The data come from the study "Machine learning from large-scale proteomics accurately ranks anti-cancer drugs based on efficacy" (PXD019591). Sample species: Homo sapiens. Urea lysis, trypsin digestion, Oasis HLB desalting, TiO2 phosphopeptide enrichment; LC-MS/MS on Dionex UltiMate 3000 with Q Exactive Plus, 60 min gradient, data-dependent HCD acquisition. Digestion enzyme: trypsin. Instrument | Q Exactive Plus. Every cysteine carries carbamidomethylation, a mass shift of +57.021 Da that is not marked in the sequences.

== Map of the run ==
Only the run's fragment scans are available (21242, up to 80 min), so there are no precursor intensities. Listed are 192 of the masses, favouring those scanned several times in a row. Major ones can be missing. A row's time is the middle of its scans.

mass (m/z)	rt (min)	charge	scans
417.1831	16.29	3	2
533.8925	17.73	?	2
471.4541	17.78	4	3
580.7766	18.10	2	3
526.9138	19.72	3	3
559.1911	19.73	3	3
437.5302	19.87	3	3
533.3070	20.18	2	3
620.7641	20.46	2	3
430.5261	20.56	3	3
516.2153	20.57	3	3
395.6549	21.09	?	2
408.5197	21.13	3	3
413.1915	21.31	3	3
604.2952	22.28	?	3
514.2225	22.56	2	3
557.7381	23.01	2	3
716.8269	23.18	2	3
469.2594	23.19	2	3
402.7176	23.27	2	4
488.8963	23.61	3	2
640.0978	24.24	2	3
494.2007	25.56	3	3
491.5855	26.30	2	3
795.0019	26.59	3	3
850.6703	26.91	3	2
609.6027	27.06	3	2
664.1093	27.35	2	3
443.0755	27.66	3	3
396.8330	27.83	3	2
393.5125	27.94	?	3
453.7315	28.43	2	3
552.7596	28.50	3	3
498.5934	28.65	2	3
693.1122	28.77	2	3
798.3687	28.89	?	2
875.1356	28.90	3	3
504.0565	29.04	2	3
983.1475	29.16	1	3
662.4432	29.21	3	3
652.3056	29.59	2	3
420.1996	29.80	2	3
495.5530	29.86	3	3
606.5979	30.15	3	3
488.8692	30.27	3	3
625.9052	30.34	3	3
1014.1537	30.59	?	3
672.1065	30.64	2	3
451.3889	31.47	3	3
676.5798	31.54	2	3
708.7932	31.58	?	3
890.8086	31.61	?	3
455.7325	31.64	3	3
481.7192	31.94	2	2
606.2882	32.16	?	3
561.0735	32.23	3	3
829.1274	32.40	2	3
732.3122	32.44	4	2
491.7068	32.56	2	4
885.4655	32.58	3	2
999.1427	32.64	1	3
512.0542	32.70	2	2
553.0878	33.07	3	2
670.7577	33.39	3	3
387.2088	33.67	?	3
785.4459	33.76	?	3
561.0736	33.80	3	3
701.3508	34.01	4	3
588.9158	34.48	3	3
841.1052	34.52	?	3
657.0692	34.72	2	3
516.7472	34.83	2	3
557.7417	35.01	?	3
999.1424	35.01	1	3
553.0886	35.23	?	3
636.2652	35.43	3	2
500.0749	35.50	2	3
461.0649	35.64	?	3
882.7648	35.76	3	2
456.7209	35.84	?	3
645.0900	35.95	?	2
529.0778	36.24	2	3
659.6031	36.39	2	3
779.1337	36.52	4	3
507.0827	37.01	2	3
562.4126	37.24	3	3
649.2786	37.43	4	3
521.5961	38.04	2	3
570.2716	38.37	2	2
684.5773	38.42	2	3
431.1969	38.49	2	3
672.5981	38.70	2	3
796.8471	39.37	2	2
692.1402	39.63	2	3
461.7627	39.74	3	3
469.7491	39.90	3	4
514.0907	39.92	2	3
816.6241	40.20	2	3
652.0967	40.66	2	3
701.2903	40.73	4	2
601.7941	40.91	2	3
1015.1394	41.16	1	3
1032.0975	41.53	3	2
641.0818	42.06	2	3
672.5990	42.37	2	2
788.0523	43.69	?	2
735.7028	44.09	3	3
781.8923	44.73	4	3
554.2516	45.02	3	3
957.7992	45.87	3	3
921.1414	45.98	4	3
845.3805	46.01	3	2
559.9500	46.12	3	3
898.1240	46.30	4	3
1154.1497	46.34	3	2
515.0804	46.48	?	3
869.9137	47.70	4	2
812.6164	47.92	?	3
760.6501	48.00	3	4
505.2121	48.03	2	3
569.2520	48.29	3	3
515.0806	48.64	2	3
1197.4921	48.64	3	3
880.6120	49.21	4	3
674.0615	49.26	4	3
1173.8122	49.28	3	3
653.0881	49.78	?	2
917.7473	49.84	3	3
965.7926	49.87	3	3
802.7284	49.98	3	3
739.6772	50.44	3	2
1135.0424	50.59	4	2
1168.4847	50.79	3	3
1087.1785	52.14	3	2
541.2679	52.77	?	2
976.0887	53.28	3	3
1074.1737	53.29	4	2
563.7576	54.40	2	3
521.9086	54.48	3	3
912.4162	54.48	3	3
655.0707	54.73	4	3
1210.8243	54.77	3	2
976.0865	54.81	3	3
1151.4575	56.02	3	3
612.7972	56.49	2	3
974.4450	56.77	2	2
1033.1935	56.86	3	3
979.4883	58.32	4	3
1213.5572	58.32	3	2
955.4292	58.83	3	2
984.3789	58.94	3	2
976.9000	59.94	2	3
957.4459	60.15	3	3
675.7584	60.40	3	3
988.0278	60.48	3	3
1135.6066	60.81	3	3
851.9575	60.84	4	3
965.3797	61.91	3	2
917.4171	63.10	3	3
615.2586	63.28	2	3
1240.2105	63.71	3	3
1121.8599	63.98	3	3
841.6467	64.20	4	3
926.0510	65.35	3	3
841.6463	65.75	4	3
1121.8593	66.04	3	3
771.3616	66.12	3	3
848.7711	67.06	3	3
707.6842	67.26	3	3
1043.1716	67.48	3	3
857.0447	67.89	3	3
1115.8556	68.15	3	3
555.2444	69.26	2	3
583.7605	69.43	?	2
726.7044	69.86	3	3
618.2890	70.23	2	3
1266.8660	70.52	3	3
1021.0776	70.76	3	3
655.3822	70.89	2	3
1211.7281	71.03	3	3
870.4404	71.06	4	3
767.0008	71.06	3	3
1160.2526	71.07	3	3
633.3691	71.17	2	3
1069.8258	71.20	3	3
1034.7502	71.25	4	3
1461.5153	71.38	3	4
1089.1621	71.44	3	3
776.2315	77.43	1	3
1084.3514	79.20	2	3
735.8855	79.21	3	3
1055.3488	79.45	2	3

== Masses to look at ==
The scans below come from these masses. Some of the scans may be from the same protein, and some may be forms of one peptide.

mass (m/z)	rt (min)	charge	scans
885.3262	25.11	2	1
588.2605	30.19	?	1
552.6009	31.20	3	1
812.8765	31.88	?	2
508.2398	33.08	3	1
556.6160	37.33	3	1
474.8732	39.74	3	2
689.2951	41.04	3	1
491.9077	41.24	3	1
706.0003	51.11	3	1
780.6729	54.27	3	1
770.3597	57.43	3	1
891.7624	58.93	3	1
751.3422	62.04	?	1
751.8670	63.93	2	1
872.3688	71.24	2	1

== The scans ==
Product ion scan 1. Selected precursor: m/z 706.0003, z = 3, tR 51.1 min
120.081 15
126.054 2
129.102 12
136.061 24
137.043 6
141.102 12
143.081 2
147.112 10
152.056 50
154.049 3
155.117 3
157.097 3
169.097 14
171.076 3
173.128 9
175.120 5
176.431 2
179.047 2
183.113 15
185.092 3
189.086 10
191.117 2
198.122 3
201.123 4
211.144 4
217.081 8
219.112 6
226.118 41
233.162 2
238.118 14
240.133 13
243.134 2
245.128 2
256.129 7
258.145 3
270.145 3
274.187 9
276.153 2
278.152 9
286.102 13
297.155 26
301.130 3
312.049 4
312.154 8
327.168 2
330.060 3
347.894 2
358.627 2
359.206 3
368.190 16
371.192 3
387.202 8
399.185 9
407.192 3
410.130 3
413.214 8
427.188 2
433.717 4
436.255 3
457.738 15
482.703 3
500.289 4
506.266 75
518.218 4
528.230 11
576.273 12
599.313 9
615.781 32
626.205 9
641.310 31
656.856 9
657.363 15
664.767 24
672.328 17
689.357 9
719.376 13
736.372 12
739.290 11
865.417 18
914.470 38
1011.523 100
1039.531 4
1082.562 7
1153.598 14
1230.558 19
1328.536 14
Matched peaks:
* 641.310 = b6-H3PO4
* 1230.558 = b11-H3PO4
* 1328.536 = b11
* 129.102 = y1-H2O
* 528.230 = b5-H3PO4
* 739.290 = b6
* 147.112 = y1
* 689.357 = y13 2+
* 626.205 = b5
* 399.185 = b4-H3PO4
* 312.154 = b3-H3PO4
* 359.206 = y7 2+
* 410.130 = b3
* 243.134 = b2
Match: IES[Phospho]SELVTTCQAETLAGVK
How sure: 0.50
Lower-ranked matches: none
Protein: A-kinase anchor protein 12 (AKAP12, Q02952), if the peptide is right

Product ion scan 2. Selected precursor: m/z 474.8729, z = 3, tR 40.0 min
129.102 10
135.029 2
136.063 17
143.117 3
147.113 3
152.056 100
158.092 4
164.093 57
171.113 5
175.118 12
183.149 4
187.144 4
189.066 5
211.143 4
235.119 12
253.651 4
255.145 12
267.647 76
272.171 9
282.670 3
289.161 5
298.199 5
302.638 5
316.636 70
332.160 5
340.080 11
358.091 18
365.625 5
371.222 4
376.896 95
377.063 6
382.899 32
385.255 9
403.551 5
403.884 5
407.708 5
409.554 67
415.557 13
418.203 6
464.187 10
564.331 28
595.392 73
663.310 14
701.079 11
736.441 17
Matched peaks: no assignments
Match: no peptide assigned

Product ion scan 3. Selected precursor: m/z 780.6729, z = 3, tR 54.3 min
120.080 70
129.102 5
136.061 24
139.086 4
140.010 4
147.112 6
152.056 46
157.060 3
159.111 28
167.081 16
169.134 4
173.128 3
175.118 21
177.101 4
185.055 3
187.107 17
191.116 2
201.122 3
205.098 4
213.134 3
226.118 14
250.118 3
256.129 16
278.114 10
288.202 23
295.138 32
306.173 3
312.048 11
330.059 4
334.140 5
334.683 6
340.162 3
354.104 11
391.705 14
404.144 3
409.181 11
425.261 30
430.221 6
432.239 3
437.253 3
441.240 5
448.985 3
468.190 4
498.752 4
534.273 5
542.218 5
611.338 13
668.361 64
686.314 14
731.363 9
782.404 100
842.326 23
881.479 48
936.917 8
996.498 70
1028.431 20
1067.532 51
Matched peaks:
* 782.404 = y6
* 996.498 = y8
* 120.080 = Imm-F
* 668.361 = y5
* 1067.532 = y9
* 881.479 = y7
* 425.261 = y3
* 159.111 = a2
* 288.202 = y2
* 175.118 = y1
* 1028.431 = b11-H3PO4
* 187.107 = b2
* 256.129 = b3-H3PO4
* 226.118 = internal PQ
* 391.705 = y6 2+
* 611.338 = y4
* 354.104 = b3
* 936.917 = y17-NH3 2+
* 334.683 = y5 2+
* 441.240 = y7 2+
* 334.140 = internal FAD
* 534.273 = y9 2+
* 542.218 = internal PQNSD
* 205.098 = internal GF
* 498.752 = y8 2+
* 177.101 = internal GF-CO
* 306.173 = y4 2+
* 340.162 = internal PQN
* 213.134 = y3 2+
Match: SVS[Phospho]PQNSDSSGFADVNGWHLR
How sure: 0.90
Lower-ranked matches: none
Protein: DnaJ homolog subfamily C member 12 (DNAJC12, Q9UKB3)

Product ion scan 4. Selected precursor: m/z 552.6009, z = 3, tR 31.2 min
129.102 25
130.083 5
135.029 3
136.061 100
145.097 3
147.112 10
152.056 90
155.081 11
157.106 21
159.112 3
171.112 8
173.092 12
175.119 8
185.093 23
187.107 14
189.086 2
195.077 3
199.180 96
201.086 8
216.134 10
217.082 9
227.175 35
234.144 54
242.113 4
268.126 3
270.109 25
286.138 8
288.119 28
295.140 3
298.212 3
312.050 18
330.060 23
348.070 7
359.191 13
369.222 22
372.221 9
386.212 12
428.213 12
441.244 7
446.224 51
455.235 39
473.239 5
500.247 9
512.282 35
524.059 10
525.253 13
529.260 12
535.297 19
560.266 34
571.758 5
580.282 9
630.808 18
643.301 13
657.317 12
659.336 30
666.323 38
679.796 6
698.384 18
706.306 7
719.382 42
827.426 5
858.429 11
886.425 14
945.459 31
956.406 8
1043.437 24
Matched peaks:
* 199.180 = a2
* 234.144 = y2
* 446.224 = y4
* 666.323 = y13-H3PO4 2+
* 227.175 = b2
* 945.459 = y9-H3PO4
* 288.119 = internal ATD
* 270.109 = internal ATD-H2O
* 129.102 = y1-H2O
* 1043.437 = y9
* 630.808 = y12-H3PO4 2+
* 643.301 = y6-H3PO4
* 529.260 = y5-H3PO4
* 428.213 = y4-H2O
* 858.429 = y8-H3PO4
* 216.134 = y2-H2O
* 147.112 = y1
* 580.282 = y11-H3PO4 2+
* 956.406 = y8
* 706.306 = y13-H2O 2+
* 679.796 = y12 2+
* 473.239 = y9-H3PO4 2+
* 571.758 = y10 2+
* 298.212 = b3
Match: ILATDVSSKNT[Phospho]PDSK
How sure: 0.98
Lower-ranked matches: none
Protein: Centromere protein C (CENPC, Q03188)

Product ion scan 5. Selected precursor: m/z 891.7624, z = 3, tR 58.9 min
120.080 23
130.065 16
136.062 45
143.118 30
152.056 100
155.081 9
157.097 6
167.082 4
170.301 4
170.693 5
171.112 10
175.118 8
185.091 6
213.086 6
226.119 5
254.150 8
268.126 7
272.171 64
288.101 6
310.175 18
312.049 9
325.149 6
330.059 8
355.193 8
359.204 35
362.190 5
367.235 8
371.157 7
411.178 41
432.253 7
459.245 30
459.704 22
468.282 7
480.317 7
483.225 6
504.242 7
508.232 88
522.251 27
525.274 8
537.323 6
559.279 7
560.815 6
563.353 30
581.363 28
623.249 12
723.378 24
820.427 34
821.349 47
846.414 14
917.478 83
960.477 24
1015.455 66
Matched peaks:
* 508.232 = y9 2+
* 917.478 = y9-H3PO4
* 1015.455 = y9
* 821.349 = y7
* 411.178 = y7 2+
* 359.204 = y3
* 820.427 = y8-H3PO4
* 459.245 = y9-H3PO4 2+
* 563.353 = b6-H2O
* 581.363 = b6
* 723.378 = y7-H3PO4
* 120.080 = Imm-F
* 459.704 = y8 2+
* 171.112 = a2
* 155.081 = internal PG
* 175.118 = y1
* 254.150 = internal PGV
* 355.193 = b4
* 480.317 = internal PGVLL
* 468.282 = b5
* 157.097 = internal GV
* 185.091 = internal SP
* 362.190 = y7-H3PO4 2+
* 226.119 = internal PGA
* 167.082 = internal SP-H2O
Match: TPGVLLPGAGGAAGFGM[Oxidation]TSPPPPTS[Phospho]PSR
How sure: 0.80
Lower-ranked matches: TPGVLLPGAGGAAGFGM[Oxidation]TSPPPPT[Phospho]SPSR (0.10)
Same sequence; the site is what is uncertain.
Protein: E1A-binding protein p400 (EP400, Q96L91) (or a close relative)

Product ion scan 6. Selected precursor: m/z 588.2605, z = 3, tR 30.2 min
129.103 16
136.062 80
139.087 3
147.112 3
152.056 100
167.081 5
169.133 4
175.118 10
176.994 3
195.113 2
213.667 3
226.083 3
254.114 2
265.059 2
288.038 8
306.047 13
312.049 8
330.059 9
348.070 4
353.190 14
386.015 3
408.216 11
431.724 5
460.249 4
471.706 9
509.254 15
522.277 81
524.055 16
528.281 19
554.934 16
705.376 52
Matched peaks:
* 705.376 = y7
* 129.103 = y1-H2O
* 509.254 = y5
* 353.190 = y7 2+
* 408.216 = y8-H2O 2+
* 167.081 = b2-H3PO4
* 147.112 = y1
* 265.059 = b2
* 254.114 = b3-H3PO4
Match: S[Phospho]PSVS[Phospho]PSKQPVSTSSK
How sure: 0.70
Lower-ranked matches: S[Phospho]PSVSPS[Phospho]KQPVSTSSK (0.15)
Same sequence; the site is what is uncertain.
Protein: Syndetin (VPS50, Q96JG6), if the peptide is right

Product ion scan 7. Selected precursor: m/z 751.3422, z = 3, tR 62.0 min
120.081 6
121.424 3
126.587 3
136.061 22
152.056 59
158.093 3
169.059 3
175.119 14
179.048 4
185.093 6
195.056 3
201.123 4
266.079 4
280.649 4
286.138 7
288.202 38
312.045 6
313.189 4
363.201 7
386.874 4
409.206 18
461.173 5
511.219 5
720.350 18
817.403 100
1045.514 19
Matched peaks:
* 817.403 = y7
* 288.202 = y2
* 1045.514 = y9
* 409.206 = y7 2+
* 720.350 = y6
* 175.119 = y1
* 286.138 = internal DGL
* 185.093 = internal SP
* 201.123 = b2
* 158.093 = y1-NH3
Match: LSPT[Phospho]PSMQDGLDLPSETDLR
How sure: 0.60
Lower-ranked matches: LSPTPS[Phospho]MQDGLDLPSETDLR (0.15); LS[Phospho]PTPSMQDGLDLPSETDLR (0.10)
Same sequence; the site is what is uncertain.
Protein: Cyclin-L1 (CCNL1, Q9UK58)

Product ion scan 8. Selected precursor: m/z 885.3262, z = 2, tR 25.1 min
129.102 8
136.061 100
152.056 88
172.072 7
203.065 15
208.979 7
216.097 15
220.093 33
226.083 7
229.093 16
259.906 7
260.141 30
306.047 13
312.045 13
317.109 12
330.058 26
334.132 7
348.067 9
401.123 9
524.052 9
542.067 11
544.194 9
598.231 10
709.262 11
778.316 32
Matched peaks:
* 220.093 = y2
* 778.316 = b8-H3PO4
* 260.141 = b2
* 229.093 = internal GGN
* 203.065 = y2-NH3
* 317.109 = y3-NH3
* 334.132 = y3
* 172.072 = internal GGG
Match: KMS[Phospho]GGSTM[Oxidation]SSGGGNTNNS
How sure: 0.15
Lower-ranked matches: KMSGGS[Phospho]TM[Oxidation]SSGGGNTNNS (0.10); KM[Oxidation]S[Phospho]GGSTMSSGGGNTNNS (0.10); KMSGGSTM[Oxidation]S[Phospho]SGGGNTNNS (0.10)
Same sequence; the site is what is uncertain.
Protein: LIM domain-binding protein 1 (LDB1, Q86U70), if the peptide is right

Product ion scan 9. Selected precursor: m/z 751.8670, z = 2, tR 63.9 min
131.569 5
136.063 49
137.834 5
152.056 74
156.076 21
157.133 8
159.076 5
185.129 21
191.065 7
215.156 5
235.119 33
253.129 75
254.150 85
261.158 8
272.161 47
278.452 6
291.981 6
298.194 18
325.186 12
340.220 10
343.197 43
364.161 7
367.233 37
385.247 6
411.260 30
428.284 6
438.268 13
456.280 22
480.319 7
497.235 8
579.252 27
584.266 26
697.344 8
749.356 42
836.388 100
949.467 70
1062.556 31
Matched peaks:
* 836.388 = y8-H3PO4
* 254.150 = b3-H2O
* 253.129 = y2
* 949.467 = y9-H3PO4
* 272.161 = b3
* 343.197 = b4
* 749.356 = y7-H3PO4
* 235.119 = y2-H2O
* 1062.556 = y10-H3PO4
* 579.252 = y5-H3PO4
* 456.280 = b5
* 185.129 = internal LA
* 156.076 = y1
* 438.268 = b5-H2O
* 325.186 = b4-H2O
* 157.133 = internal LA-CO
* 364.161 = y3-H2O
* 428.284 = a5
* 385.247 = internal SLAL
* 159.076 = b2
Match: ASLALLSGLS[Phospho]QEPH
How sure: 0.98
Lower-ranked matches: none
Protein: Gasdermin-D (GSDMD, P57764)

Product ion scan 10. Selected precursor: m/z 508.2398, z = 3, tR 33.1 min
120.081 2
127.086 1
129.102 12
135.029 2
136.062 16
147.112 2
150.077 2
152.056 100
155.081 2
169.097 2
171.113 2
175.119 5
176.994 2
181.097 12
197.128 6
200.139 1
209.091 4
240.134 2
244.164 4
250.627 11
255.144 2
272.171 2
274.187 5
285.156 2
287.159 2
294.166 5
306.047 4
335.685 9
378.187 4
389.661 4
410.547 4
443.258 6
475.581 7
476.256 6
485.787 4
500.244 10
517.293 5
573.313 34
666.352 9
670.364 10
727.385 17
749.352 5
Matched peaks:
* 573.313 = y5
* 727.385 = y7
* 250.627 = b4-H3PO4 2+
* 500.244 = b4-H3PO4
* 670.364 = y6
* 335.685 = y6 2+
* 475.581 = precursor-H3PO4 3+
* 476.256 = y4
* 175.119 = y1
* 294.166 = b2
* 389.661 = b6-H2O 2+
* 378.187 = b7-H3PO4 2+
* 255.144 = y2-NH3
* 287.159 = y5 2+
* 272.171 = y2
* 120.081 = Imm-F
Match: HRHS[Phospho]PTGPPGFPR
How sure: 0.99
Lower-ranked matches: none
Protein: RNA-binding protein 10 (RBM10, P98175)

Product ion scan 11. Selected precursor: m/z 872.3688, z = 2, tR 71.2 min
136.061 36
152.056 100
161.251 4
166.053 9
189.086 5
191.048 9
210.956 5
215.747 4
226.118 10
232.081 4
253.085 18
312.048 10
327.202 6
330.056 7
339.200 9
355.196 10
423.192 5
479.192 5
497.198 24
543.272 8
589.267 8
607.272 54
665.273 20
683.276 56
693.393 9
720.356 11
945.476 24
Matched peaks:
* 607.272 = y6
* 945.476 = y9
* 253.085 = y2
* 720.356 = y7
* 355.196 = internal LPSG
* 339.200 = internal PQL
* 166.053 = y1
* 543.272 = y6-CH4SO
* 589.267 = y6-H2O
* 189.086 = b2
* 423.192 = y4
Match: STS[Phospho]EGAWPQLPSGLSM[Oxidation]
How sure: 0.70
Lower-ranked matches: S[Phospho]TSEGAWPQLPSGLSM[Oxidation] (0.10); ST[Phospho]SEGAWPQLPSGLSM[Oxidation] (0.05)
Same sequence; the site is what is uncertain.
Protein: Gasdermin-D (GSDMD, P57764)

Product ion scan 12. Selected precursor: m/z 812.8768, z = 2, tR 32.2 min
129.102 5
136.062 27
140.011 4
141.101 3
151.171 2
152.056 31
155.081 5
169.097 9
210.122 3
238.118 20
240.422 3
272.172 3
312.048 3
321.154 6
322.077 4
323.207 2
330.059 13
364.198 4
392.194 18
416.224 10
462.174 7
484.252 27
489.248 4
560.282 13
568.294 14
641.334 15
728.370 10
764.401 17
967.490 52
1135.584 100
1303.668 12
Matched peaks:
* 1135.584 = y12
* 967.490 = y10
* 484.252 = y10 2+
* 392.194 = b5-H3PO4
* 641.334 = y6
* 568.294 = y12 2+
* 560.282 = b7-H3PO4
* 1303.668 = y14
* 416.224 = y4
* 728.370 = y7
* 169.097 = internal PA
* 321.154 = b4-H3PO4
* 155.081 = b2
* 322.077 = b3
* 489.248 = b6-H3PO4
* 141.101 = internal PA-CO
Match: GPS[Phospho]PAPAPAASPQPGSR
How sure: 0.99
Lower-ranked matches: none
Protein: Zinc finger protein ZFPM1 (ZFPM1, Q8IX07)

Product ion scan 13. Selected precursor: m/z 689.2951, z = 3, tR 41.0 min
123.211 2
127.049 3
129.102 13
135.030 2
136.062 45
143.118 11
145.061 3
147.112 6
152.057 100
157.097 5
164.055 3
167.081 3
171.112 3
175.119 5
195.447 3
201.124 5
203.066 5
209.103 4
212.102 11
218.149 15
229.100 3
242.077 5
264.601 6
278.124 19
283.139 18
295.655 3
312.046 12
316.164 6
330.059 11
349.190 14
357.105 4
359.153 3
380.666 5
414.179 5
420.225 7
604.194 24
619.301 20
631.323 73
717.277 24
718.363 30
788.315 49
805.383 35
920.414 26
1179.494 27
Matched peaks:
* 631.323 = y6
* 788.315 = b7
* 805.383 = y8
* 1179.494 = y12
* 920.414 = y9
* 604.194 = b5
* 717.277 = b6
* 619.301 = b6-H3PO4
* 278.124 = b3-H3PO4
* 283.139 = internal PNA
* 218.149 = y2
* 349.190 = y3
* 129.102 = y1-H2O
* 212.102 = internal PN
* 143.118 = internal AV-CO
* 420.225 = y4
* 316.164 = y6 2+
* 147.112 = y1
* 157.097 = internal VG
* 414.179 = internal PNAM
* 201.124 = y2-NH3
* 203.066 = internal SD
* 209.103 = b2
* 359.153 = internal VGSD
* 229.100 = internal PM
* 127.049 = internal GS-H2O
* 145.061 = internal GS
* 171.112 = internal AV
Match: AHS[Phospho]PMIAVGSDDSSPNAMAK
How sure: 0.99
Lower-ranked matches: none
Protein: Nucleoporin SEH1 (SEH1L, Q96EE3)

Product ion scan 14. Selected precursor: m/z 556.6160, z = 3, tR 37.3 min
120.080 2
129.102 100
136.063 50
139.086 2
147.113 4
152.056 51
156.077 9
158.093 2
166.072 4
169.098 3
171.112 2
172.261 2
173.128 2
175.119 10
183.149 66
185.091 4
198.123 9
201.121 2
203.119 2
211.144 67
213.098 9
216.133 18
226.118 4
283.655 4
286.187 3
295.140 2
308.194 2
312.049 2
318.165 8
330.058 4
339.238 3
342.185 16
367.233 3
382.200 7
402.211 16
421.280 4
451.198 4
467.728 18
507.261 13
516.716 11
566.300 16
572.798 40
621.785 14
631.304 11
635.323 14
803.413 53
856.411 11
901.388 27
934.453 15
Matched peaks: no assignments
Match: none found

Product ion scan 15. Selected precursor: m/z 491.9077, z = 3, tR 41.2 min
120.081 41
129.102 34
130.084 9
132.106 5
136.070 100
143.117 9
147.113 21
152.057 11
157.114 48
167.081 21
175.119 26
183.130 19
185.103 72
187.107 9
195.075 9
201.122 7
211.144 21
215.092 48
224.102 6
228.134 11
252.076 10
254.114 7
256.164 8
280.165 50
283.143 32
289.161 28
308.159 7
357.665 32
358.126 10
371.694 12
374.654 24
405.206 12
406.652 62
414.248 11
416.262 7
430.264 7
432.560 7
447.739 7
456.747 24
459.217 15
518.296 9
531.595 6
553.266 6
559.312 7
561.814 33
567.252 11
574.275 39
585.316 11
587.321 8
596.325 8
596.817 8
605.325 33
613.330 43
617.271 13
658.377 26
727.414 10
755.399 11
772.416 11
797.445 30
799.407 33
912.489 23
Matched peaks:
* 129.102 = y1-H2O
* 605.325 = y6
* 799.407 = y8
* 561.814 = y11 2+
* 456.747 = y9 2+
* 912.489 = y9
* 147.113 = y1
* 167.081 = b2-H3PO4
* 371.694 = y7 2+
* 405.206 = y4
* 518.296 = y5
* 130.084 = y1-NH3
* 596.817 = y12-NH3 2+
* 587.321 = y6-H2O
* 596.325 = y12-H2O 2+
* 447.739 = y9-H2O 2+
* 254.114 = b3-H3PO4
Match: S[Phospho]PSPLLGHSLGNSK
How sure: 0.65
Lower-ranked matches: SPS[Phospho]PLLGHSLGNSK (0.30)
Same sequence; the site is what is uncertain.
Protein: Microtubule-associated serine/threonine-protein kinase 4 (MAST4, O15021)

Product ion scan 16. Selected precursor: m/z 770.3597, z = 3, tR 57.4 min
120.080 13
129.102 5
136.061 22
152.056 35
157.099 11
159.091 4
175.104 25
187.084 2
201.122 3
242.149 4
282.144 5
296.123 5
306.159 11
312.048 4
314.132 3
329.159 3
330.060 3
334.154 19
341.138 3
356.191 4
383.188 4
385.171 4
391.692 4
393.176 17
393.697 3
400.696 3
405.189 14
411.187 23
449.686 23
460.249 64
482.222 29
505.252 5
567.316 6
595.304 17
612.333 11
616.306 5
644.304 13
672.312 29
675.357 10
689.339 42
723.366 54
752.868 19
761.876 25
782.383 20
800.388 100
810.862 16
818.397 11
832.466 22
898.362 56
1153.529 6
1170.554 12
Matched peaks:
* 800.388 = y8-H3PO4
* 460.249 = y4
* 898.362 = y8
* 689.339 = b6
* 672.312 = b6-NH3
* 482.222 = internal PPSEA
* 761.876 = y15-H3PO4 2+
* 449.686 = y8 2+
* 411.187 = internal PPSE
* 334.154 = b2
* 595.304 = internal PPSEAL
* 810.862 = y15 2+
* 405.189 = b3
* 120.080 = Imm-F
* 1170.554 = b11
* 306.159 = a2
* 1153.529 = b11-NH3
* 282.144 = internal PPS
* 616.306 = y6-H3PO4
* 296.123 = internal PSE-H2O
* 242.149 = internal LQ
* 159.091 = Imm-W
* 385.171 = internal PSEA
* 356.191 = internal AANV
* 314.132 = internal PSE
* 400.696 = y8-H3PO4 2+
* 329.159 = internal WAA
Match: FWAANVPPSEALQPSSS[Phospho]PSTR
How sure: 0.75
Lower-ranked matches: FWAANVPPSEALQPSS[Phospho]SPSTR (0.10)
Same sequence; the site is what is uncertain.
Protein: Arf-GAP with Rho-GAP domain, ANK repeat and PH domain-containing protein 1 (ARAP1, Q96P48)

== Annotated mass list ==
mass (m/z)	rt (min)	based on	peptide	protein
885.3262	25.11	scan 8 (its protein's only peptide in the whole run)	KMS[Phospho]GGSTM[Oxidation]SSGGGNTNNS (only a guess)	LDB1, if the peptide is right (rests on one peptide)
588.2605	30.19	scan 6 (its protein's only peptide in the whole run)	S[Phospho]PSVS[Phospho]PSKQPVSTSSK (uncertain)	VPS50, if the peptide is right (rests on one peptide)
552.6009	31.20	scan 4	ILATDVSSKNT[Phospho]PDSK	CENPC
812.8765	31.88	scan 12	GPS[Phospho]PAPAPAASPQPGSR	ZFPM1
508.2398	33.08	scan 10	HRHS[Phospho]PTGPPGFPR	RBM10
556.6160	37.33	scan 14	unknown	-
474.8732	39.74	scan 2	unknown	-
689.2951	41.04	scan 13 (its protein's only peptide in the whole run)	AHS[Phospho]PMIAVGSDDSSPNAMAK	SEH1L (rests on one peptide)
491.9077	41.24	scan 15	S[Phospho]PSPLLGHSLGNSK (site uncertain)	MAST4
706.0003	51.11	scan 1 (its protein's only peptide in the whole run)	IES[Phospho]SELVTTCQAETLAGVK (uncertain)	AKAP12, if the peptide is right (rests on one peptide)
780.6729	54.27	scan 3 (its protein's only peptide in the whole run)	SVS[Phospho]PQNSDSSGFADVNGWHLR	DNAJC12 (rests on one peptide)
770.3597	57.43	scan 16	FWAANVPPSEALQPSSS[Phospho]PSTR (site uncertain)	ARAP1
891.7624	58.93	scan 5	TPGVLLPGAGGAAGFGM[Oxidation]TSPPPPTS[Phospho]PSR (site uncertain)	EP400 (or a close relative)
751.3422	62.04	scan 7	LSPT[Phospho]PSMQDGLDLPSETDLR (site uncertain)	CCNL1
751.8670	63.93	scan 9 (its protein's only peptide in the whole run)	ASLALLSGLS[Phospho]QEPH	GSDMD (rests on one peptide)
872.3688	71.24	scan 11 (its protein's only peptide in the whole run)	STS[Phospho]EGAWPQLPSGLSM[Oxidation] (site uncertain)	GSDMD (rests on one peptide)

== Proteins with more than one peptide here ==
- Scans 9 and 11: 2 peptides of Gasdermin-D (GSDMD, P57764). These scans cover residues 250-265 and 471-484 of its 484 residues.